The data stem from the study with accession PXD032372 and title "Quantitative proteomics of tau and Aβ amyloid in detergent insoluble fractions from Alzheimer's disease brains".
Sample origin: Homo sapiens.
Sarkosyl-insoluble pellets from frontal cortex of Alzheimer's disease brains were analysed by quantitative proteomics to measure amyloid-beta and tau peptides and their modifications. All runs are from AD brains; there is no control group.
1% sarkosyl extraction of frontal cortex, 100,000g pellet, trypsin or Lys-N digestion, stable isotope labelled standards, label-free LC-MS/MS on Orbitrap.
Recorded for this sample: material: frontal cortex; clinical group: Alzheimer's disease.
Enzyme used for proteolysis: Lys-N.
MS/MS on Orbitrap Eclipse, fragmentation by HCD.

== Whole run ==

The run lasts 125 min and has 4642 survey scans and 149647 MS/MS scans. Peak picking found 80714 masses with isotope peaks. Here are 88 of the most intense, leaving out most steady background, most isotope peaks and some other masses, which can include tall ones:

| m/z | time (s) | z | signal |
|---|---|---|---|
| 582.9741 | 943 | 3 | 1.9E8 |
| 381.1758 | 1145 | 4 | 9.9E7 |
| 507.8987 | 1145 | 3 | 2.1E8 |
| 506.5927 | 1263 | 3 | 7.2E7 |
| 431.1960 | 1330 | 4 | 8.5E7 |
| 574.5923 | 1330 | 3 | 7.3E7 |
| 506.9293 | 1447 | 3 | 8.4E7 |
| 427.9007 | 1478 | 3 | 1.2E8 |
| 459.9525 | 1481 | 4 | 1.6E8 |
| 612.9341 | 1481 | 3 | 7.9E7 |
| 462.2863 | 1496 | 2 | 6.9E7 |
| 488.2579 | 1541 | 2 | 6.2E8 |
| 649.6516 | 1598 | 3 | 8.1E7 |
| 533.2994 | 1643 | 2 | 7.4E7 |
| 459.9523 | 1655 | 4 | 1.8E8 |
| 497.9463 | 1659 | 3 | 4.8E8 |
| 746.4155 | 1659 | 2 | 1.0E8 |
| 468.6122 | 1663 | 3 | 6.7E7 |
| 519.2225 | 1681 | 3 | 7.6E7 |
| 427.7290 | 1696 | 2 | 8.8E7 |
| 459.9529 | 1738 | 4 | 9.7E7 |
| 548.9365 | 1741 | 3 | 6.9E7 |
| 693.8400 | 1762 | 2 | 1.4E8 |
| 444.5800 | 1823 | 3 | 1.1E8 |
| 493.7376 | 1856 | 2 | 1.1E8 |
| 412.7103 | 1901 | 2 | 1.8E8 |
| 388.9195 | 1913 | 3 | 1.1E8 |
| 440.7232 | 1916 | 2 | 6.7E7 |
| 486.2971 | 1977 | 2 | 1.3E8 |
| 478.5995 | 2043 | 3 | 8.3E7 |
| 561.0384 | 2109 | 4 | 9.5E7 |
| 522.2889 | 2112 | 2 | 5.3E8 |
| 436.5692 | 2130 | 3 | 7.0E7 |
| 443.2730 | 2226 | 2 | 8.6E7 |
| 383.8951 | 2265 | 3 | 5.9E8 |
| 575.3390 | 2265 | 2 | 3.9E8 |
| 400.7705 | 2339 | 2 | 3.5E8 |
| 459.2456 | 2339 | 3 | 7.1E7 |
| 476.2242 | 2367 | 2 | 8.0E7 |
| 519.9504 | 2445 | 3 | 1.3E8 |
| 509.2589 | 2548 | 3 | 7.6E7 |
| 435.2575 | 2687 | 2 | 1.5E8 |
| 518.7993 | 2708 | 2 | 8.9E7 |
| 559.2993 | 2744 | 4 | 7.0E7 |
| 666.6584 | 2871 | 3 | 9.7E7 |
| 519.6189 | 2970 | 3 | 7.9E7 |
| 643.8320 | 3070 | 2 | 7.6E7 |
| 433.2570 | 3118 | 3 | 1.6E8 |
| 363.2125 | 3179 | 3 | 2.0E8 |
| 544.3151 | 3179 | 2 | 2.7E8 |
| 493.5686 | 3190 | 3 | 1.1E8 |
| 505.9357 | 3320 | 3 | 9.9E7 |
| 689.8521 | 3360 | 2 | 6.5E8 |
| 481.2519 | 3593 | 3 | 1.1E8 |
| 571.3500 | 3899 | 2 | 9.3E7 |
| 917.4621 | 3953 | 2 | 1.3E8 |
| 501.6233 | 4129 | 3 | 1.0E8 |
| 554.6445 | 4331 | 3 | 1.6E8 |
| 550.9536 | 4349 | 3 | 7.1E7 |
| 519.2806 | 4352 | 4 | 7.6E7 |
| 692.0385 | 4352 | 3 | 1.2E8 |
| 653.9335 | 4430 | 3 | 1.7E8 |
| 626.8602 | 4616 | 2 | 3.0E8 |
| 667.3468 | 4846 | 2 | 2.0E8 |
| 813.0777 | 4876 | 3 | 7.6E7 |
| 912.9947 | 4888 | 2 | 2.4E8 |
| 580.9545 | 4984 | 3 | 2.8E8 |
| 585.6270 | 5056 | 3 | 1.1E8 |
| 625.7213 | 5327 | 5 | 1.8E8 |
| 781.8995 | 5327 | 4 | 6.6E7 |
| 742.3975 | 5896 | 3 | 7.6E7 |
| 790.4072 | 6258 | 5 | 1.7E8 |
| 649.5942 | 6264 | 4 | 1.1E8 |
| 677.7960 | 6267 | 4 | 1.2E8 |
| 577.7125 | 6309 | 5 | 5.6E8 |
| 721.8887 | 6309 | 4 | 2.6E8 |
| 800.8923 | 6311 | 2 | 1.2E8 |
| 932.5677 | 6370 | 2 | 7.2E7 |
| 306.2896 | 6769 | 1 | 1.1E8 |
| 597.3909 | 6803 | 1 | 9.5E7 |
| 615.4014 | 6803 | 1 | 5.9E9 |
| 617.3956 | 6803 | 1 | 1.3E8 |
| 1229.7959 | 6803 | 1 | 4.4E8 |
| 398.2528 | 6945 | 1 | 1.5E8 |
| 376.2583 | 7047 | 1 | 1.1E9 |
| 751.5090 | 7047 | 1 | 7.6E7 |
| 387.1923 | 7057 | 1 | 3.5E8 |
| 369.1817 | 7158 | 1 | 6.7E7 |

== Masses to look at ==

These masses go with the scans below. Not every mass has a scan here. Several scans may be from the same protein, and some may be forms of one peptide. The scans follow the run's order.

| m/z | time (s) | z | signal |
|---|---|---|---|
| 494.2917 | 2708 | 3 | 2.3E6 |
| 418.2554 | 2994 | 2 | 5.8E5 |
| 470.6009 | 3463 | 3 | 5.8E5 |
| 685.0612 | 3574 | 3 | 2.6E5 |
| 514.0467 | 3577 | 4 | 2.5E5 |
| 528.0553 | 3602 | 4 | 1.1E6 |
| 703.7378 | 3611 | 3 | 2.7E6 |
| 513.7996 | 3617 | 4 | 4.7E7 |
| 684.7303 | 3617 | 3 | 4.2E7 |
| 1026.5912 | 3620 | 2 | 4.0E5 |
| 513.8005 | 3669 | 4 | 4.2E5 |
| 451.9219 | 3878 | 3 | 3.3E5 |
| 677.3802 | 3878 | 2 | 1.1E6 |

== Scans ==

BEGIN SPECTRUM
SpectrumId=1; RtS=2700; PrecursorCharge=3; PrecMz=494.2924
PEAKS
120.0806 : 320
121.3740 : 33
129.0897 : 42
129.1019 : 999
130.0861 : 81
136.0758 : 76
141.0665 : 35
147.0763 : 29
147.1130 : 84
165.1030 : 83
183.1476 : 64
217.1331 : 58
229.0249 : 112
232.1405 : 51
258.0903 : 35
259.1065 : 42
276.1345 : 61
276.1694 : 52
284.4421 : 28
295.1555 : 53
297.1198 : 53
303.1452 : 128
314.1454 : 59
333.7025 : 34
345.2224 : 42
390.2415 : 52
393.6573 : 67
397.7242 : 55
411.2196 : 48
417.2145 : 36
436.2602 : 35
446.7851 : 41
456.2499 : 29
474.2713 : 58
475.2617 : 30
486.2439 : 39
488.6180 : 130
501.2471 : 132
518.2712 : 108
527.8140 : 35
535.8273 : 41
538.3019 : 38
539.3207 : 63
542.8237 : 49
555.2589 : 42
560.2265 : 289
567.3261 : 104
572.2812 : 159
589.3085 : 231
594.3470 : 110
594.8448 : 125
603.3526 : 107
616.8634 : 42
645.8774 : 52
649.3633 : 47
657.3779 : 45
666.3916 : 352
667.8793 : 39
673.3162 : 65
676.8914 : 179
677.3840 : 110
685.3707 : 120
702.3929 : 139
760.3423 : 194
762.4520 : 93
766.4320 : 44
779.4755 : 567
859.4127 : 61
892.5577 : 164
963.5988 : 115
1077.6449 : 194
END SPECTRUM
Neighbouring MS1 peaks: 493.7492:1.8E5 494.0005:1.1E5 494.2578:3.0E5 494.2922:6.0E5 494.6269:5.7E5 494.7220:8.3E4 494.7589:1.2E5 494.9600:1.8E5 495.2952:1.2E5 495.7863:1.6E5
Assigned peaks:
- 147.1130: y1
- 411.2196: y3
- 567.3261: y4
- 666.3916: y5
- 333.7025: y5 2+
- 779.4755: y6
- 390.2415: y6 2+
- 892.5577: y7
- 446.7851: y7 2+
- 963.5988: y8
- 1077.6449: y9
- 539.3207: y9 2+
- 603.3526: y10 2+
- 676.8914: y11 2+
- 276.1694: b2
- 518.2712: b4
- 589.3085: b5
- 295.1555: b5 2+
- 702.3929: b6
- 535.8273: b9 2+
- 667.8793: b11 2+
- 129.1019: y1-H2O
- 130.0861: y1-NH3
- 649.3633: y5-NH3
- 762.4520: y6-NH3
- 594.3470: y10-H2O 2+
- 594.8448: y10-NH3 2+
- 501.2471: b4-NH3
- 572.2812: b5-NH3
- 685.3707: b6-NH3
- 488.6180: precursor-NH3 3+
- 276.1345: internal FQ
- 314.1454: internal QNA
- 120.0806: Imm-F
- 136.0758: Imm-Y
Sequences that fit:
1. KFQNALLVRYTK: near certain, 99%
Source protein: Albumin (ALB, P02768)

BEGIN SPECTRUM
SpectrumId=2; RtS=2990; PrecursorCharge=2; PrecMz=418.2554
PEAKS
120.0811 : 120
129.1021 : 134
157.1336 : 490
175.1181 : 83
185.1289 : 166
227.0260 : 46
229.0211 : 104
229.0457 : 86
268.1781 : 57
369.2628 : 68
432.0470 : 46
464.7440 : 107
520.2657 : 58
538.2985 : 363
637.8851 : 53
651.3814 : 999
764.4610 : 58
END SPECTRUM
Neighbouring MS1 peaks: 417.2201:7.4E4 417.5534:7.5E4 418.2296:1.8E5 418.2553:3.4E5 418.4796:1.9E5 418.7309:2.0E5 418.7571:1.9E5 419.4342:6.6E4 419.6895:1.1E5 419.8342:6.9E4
Assigned peaks:
- 175.1181: y1
- 538.2985: y4
- 651.3814: y5
- 764.4610: y6
- 185.1289: b2
- 157.1336: a2
Sequences that fit:
1. AILYTVR: toss-up, 45%
2. ALLVRYT: long shot, 25%
3. ALLYLRS: long shot, 10%
4. ALIVRYT: long shot, 10%
5. none of these: long shot, 10%

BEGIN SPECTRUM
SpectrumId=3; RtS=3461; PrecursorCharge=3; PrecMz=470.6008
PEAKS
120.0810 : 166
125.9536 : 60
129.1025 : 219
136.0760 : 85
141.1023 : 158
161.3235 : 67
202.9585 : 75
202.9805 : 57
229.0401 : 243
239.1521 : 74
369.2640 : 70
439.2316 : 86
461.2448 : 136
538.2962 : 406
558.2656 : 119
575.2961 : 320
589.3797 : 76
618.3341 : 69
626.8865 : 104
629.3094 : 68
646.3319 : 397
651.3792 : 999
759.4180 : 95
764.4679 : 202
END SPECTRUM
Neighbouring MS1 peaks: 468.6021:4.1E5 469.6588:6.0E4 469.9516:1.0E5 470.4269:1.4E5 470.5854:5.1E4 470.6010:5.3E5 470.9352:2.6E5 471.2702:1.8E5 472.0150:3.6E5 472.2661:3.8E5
Assigned peaks:
- 439.2316: y3
- 538.2962: y4
- 651.3792: y5
- 764.4679: y6
- 461.2448: b3
- 575.2961: b4
- 646.3319: b5
- 759.4180: b6
- 558.2656: b4-NH3
- 629.3094: b5-NH3
- 618.3341: a5
- 369.2640: internal LVR
- 120.0810: Imm-F
- 136.0760: Imm-Y
Sequences that fit:
1. (cam)-KFQNALLVRYT: toss-up, 50%
2. none of these: toss-up, 50%
Source protein: Albumin (ALB, P02768), if the peptide is right

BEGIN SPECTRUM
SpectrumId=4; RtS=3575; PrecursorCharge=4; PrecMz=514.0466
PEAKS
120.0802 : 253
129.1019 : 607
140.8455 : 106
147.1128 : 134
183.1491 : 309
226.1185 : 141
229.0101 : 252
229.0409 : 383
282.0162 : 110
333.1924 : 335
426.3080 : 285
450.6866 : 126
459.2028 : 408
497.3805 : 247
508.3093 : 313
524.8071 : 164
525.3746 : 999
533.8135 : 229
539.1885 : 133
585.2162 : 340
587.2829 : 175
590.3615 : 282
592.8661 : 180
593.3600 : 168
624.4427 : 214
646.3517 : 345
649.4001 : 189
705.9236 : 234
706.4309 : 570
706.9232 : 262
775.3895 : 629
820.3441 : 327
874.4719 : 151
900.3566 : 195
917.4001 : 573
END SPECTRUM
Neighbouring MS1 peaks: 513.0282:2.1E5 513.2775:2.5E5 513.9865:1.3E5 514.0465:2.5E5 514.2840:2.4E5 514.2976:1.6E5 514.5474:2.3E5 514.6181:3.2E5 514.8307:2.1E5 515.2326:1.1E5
Assigned peaks:
- 646.3517: y6
- 775.3895: y7
- 874.4719: y8
- 129.1019: b2 2+
- 533.8135: b10 2+
- 590.3615: b11 2+
- 524.8071: b10-H2O 2+
Sequences that fit:
1. KKVPQVSTPTLVEVSRN(deam)LG: likely, 80%
2. none of these: long shot, 20%
Source protein: Albumin (ALB, P02768), if the peptide is right

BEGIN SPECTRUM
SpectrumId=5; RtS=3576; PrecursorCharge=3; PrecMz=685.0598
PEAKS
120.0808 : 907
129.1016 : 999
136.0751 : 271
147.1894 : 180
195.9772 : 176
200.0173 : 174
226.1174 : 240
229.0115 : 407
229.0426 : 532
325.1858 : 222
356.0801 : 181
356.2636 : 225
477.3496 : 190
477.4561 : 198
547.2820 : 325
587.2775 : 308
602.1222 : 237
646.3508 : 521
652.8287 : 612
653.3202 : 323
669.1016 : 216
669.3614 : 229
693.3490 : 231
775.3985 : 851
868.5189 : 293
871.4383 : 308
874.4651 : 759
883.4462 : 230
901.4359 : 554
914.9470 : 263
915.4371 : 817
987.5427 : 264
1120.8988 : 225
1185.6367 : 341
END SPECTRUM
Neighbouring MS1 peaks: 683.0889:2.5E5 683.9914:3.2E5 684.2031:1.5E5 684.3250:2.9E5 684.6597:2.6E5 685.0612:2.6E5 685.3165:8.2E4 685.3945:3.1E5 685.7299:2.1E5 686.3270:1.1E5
Assigned peaks:
- 547.2820: y5
- 646.3508: y6
- 775.3985: y7
- 874.4651: y8
- 987.5427: y9
- 1185.6367: y11
- 129.1016: b2 2+
- 356.2636: b3
- 868.5189: b8
- 325.1858: internal VPQ
Sequences that fit:
1. KKVPQVSTPTLVEVSRN(deam)LG: very likely, 85%
2. none of these: long shot, 15%
Source protein: Albumin (ALB, P02768)

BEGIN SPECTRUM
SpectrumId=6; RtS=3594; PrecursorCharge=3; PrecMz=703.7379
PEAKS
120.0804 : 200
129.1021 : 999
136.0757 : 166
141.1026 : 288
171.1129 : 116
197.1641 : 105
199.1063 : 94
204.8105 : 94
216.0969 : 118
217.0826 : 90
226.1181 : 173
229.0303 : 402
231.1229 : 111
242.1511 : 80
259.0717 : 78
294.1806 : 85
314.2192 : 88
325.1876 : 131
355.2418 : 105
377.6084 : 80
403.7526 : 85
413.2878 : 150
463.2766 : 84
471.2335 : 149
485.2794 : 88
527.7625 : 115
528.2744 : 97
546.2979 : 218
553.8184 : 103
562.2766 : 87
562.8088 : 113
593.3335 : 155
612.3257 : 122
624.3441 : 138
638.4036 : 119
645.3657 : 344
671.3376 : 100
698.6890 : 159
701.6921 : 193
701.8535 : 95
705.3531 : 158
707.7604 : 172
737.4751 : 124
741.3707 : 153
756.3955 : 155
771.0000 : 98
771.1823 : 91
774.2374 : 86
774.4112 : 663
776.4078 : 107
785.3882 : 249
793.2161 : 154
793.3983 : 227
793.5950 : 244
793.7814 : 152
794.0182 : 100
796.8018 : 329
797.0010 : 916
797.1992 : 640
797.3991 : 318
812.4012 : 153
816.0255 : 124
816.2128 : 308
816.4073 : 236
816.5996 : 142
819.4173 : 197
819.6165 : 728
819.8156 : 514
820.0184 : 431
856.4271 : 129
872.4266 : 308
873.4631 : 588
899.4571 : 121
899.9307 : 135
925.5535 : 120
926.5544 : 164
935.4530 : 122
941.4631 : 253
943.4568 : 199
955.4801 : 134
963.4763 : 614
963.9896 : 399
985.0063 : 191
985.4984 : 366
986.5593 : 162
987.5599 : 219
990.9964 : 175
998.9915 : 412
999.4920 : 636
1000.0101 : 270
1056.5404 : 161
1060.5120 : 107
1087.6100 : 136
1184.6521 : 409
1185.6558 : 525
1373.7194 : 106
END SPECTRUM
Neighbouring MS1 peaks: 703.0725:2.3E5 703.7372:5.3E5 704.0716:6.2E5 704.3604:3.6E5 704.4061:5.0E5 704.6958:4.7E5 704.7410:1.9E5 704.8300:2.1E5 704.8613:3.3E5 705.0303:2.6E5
Assigned peaks:
- 546.2979: y5
- 645.3657: y6
- 774.4112: y7
- 873.4631: y8
- 986.5593: y9
- 1087.6100: y10
- 1184.6521: y11
- 314.2192: b2
- 413.2878: b3
- 638.4036: b5
- 737.4751: b6
- 925.5535: b8
- 463.2766: b8 2+
- 171.1129: y2-H2O
- 756.3955: y7-H2O
- 485.2794: y9-NH3 2+
- 403.7526: b7-H2O 2+
- 553.8184: b10-NH3 2+
- 1185.6558: y11 isotope
Sequences that fit:
1. KK(cam)VPQVSTPTLVEVSRNLG: likely, 70%
2. none of these: long shot, 30%
Source protein: Albumin (ALB, P02768), if the peptide is right

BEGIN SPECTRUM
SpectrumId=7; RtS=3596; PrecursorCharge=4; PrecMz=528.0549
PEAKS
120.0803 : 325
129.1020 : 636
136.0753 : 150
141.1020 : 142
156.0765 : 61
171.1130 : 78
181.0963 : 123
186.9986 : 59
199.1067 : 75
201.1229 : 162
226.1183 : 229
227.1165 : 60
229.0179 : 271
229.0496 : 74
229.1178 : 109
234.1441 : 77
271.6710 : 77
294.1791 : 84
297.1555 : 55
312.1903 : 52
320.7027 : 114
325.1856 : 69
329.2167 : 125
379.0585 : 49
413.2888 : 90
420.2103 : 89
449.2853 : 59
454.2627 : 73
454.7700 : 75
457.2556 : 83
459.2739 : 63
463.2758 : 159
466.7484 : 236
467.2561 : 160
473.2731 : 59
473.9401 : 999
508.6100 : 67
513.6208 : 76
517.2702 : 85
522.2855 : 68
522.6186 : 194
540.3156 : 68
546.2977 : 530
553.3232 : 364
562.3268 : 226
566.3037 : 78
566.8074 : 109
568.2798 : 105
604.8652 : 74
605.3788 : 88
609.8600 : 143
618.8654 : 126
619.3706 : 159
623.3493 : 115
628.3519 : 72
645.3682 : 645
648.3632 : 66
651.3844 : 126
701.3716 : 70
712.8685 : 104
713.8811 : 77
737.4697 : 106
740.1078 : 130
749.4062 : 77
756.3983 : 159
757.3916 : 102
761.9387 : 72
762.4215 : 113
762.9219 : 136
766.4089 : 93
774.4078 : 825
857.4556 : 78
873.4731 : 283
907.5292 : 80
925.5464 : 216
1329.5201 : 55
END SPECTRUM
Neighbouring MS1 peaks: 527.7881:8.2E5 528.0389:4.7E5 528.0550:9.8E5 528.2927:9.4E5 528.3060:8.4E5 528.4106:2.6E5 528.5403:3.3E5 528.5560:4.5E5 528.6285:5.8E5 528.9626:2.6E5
Assigned peaks:
- 459.2739: y4
- 546.2977: y5
- 645.3682: y6
- 774.4078: y7
- 873.4731: y8
- 413.2888: b3
- 737.4697: b6
- 925.5464: b8
- 463.2758: b8 2+
- 562.3268: b10 2+
- 618.8654: b11 2+
- 171.1130: y2-H2O
- 628.3519: y6-NH3
- 756.3983: y7-H2O
- 757.3916: y7-NH3
- 907.5292: b8-H2O
- 454.2627: b8-H2O 2+
- 454.7700: b8-NH3 2+
- 553.3232: b10-H2O 2+
- 609.8600: b11-H2O 2+
- 294.1791: internal PTL-H2O
- 312.1903: internal PTL
- 325.1856: internal VPQ
- 619.3706: b11 2+ isotope
Sequences that fit:
1. KK(cam)VPQVSTPTLVEVSRNLG: likely, 65%
2. none of these: long shot, 35%
Source protein: Albumin (ALB, P02768), if the peptide is right

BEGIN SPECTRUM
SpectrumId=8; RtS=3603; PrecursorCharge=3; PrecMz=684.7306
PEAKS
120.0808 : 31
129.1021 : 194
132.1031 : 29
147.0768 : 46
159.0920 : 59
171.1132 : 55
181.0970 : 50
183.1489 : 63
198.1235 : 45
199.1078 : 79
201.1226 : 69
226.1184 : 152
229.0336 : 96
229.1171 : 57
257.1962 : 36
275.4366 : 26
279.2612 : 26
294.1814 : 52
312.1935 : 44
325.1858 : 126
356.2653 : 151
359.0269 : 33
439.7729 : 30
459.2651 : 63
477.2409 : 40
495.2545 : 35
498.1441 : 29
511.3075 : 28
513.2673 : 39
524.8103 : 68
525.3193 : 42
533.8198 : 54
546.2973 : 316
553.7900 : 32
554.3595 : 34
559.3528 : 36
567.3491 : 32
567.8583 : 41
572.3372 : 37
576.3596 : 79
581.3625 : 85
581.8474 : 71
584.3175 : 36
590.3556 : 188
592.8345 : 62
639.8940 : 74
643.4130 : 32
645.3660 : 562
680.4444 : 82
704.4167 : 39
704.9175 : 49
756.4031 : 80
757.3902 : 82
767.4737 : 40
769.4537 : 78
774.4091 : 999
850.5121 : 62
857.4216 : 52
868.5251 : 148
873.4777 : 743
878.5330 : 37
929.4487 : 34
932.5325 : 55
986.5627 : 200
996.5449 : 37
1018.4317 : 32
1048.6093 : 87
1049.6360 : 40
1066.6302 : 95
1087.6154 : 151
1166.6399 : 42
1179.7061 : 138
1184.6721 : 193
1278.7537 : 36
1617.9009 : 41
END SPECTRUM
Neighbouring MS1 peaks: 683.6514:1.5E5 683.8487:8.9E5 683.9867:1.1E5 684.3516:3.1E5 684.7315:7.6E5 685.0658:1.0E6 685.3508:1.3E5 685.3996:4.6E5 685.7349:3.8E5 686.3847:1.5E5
Against scan 5, this peptide measures about 0.99 Da lighter. Shared peaks include scan 5's b2 2+, b3 and b8. Shifted by that mass: scan 5's y5 to 546.2973, y6 to 645.3660, y7 to 774.4091, y8 to 873.4777, y9 to 986.5627.
Assigned peaks:
- 459.2651: y4
- 546.2973: y5
- 645.3660: y6
- 774.4091: y7
- 873.4777: y8
- 986.5627: y9
- 1087.6154: y10
- 1184.6721: y11
- 592.8345: y11 2+
- 257.1962: b2
- 129.1021: b2 2+
- 356.2653: b3
- 680.4444: b6
- 767.4737: b7
- 868.5251: b8
- 1066.6302: b10
- 533.8198: b10 2+
- 1179.7061: b11
- 590.3556: b11 2+
- 639.8940: b12 2+
- 704.4167: b13 2+
- 932.5325: b17 2+
- 171.1132: y2-H2O
- 756.4031: y7-H2O
- 757.3902: y7-NH3
- 1166.6399: y11-H2O
- 584.3175: y11-NH3 2+
- 850.5121: b8-H2O
- 1048.6093: b10-H2O
- 524.8103: b10-H2O 2+
- 581.3625: b11-H2O 2+
- 581.8474: b11-NH3 2+
- 181.0970: internal TP-H2O
- 198.1235: internal PQ-CO
- 199.1078: internal TP
- 201.1226: internal VE-CO
- 226.1184: internal PQ
- 229.1171: internal VE
- 294.1814: internal PTL-H2O
- 312.1935: internal PTL
- 325.1858: internal VPQ
- 513.2673: internal PQVST
- 704.9175: b13 2+ isotope
Sequences that fit:
1. KKVPQVSTPTLVEVSRNLG: near certain, 99%
Source protein: Albumin (ALB, P02768)

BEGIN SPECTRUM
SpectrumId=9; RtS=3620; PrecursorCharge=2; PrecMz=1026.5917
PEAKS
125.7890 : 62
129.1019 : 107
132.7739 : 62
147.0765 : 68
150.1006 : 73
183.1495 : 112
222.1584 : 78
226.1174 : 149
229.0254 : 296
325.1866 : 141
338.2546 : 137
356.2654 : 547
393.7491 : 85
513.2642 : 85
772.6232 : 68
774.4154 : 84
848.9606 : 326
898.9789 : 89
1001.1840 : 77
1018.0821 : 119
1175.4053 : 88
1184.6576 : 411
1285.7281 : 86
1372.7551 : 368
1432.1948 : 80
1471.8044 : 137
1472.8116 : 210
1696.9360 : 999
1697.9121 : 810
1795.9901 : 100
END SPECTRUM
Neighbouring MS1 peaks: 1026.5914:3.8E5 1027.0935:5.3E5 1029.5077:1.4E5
Same neutral mass as scan 8, in a different charge state and at about the same time. The peaks in common include that scan's b3, y7 and y11.
Assigned peaks:
- 774.4154: y7
- 1184.6576: y11
- 1285.7281: y12
- 1372.7551: y13
- 1471.8044: y14
- 1696.9360: y16
- 848.9606: y16 2+
- 1795.9901: y17
- 356.2654: b3
- 338.2546: b3-H2O
- 1018.0821: precursor-NH3 2+
- 226.1174: internal PQ
- 325.1866: internal VPQ
- 513.2642: internal PQVST
- 1472.8116: y14 isotope
Sequences that fit:
1. KKVPQVSTPTLVEVSRNLG: very likely, 90%
Source protein: Albumin (ALB, P02768)

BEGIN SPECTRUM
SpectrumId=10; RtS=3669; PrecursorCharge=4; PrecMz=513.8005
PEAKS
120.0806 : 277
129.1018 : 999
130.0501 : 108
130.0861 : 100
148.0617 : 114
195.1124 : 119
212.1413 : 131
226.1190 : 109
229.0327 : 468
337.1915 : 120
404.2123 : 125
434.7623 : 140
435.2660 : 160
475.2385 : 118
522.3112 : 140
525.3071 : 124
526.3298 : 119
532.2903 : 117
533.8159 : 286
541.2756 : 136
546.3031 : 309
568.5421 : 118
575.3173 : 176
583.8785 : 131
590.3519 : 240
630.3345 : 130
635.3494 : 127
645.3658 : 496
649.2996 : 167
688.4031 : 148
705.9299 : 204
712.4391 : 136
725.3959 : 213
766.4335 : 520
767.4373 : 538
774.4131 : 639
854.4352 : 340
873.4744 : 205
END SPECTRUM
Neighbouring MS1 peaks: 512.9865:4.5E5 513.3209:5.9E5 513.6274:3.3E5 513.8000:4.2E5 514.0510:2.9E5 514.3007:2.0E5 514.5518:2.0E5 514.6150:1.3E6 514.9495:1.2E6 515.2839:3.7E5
The same neutral mass as scan 8, in a different charge state. Shared peaks include scan 8's b2 2+, b10 2+, b11 2+, y5, y6, y7 and y8.
Assigned peaks:
- 546.3031: y5
- 645.3658: y6
- 774.4131: y7
- 873.4744: y8
- 129.1018: b2 2+
- 434.7623: b8 2+
- 533.8159: b10 2+
- 590.3519: b11 2+
- 525.3071: b10-NH3 2+
Sequences that fit:
1. KKVPQVSTPTLVEVSRNLG: very likely, 90%
Source protein: Albumin (ALB, P02768)
Probable second peptide in the scan: KLDAFIEALHQEK, charge 3, m/z 514.62; its peaks: y3 404.2123, b5 575.3173, b6 688.4031, y6 725.3959, y7 854.4352

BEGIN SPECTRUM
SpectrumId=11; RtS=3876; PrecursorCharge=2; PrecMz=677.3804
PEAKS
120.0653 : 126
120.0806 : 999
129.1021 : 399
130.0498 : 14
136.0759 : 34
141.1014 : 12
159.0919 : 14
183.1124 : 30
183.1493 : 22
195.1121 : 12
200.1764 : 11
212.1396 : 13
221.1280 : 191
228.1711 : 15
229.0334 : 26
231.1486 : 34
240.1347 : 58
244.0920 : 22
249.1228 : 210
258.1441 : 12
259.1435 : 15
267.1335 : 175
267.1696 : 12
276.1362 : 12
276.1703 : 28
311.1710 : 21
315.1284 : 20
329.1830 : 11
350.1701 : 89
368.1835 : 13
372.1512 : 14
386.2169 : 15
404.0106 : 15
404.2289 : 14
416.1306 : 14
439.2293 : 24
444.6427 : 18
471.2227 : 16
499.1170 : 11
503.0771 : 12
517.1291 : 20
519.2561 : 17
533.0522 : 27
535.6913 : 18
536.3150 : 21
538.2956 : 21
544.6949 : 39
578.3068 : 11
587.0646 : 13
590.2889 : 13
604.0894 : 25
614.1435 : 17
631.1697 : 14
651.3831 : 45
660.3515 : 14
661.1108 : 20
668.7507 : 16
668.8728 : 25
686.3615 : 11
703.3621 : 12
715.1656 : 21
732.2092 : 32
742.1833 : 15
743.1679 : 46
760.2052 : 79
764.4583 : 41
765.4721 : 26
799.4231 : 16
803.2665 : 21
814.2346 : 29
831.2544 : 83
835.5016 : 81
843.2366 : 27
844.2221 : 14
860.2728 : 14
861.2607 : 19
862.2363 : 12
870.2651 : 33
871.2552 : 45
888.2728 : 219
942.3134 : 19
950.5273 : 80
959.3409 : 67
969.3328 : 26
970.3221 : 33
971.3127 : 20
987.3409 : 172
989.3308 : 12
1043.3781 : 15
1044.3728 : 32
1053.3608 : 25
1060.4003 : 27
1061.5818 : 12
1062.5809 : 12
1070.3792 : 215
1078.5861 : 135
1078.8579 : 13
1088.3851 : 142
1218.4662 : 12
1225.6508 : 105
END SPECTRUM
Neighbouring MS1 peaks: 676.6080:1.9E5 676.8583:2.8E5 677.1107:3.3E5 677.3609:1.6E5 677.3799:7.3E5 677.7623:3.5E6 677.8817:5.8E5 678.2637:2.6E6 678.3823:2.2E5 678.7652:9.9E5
Assigned peaks:
- 120.0653: y1
- 439.2293: y3
- 538.2956: y4
- 651.3831: y5
- 764.4583: y6
- 835.5016: y7
- 950.5273: y8
- 1078.5861: y9
- 1225.6508: y10
- 276.1703: b2
- 404.2289: b3
- 519.2561: b4
- 590.2889: b5
- 536.3150: b9 2+
- 259.1435: b2-NH3
- 386.2169: b3-H2O
- 799.4231: b7-NH3
- 668.8728: precursor-NH3 2+
- 315.1284: internal QN(deam)A
- 120.0806: Imm-F
- 136.0759: Imm-Y
Sequences that fit:
1. KFQN(deam)ALLVRYT: near certain, 99%
Source protein: Albumin (ALB, P02768)

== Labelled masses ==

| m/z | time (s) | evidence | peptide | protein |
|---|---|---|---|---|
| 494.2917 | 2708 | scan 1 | KFQNALLVRYTK | ALB |
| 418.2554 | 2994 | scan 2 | AILYTVR (only a guess) | - |
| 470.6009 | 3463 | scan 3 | (cam)-KFQNALLVRYT (uncertain) | ALB, if the peptide is right |
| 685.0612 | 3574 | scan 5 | KKVPQVSTPTLVEVSRN(deam)LG | ALB |
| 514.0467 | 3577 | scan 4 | KKVPQVSTPTLVEVSRN(deam)LG (uncertain) | ALB, if the peptide is right |
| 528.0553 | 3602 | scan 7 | KK(cam)VPQVSTPTLVEVSRNLG (uncertain) | ALB, if the peptide is right |
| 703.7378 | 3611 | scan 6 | KK(cam)VPQVSTPTLVEVSRNLG (uncertain) | ALB, if the peptide is right |
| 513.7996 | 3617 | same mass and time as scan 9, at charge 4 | KKVPQVSTPTLVEVSRNLG | ALB |
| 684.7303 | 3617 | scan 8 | KKVPQVSTPTLVEVSRNLG | ALB |
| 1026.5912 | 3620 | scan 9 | KKVPQVSTPTLVEVSRNLG | ALB |
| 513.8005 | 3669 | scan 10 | KKVPQVSTPTLVEVSRNLG | ALB |
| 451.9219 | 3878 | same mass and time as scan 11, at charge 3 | KFQN(deam)ALLVRYT | ALB |
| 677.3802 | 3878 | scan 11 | KFQN(deam)ALLVRYT | ALB |

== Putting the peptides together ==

- Scans 1, 5, 8, 9, 10 and 11: 3 peptides of Albumin (ALB, P02768). These scans cover residues 426-455 of its 609 residues. Scans 3, 4, 6 and 7 may belong here too.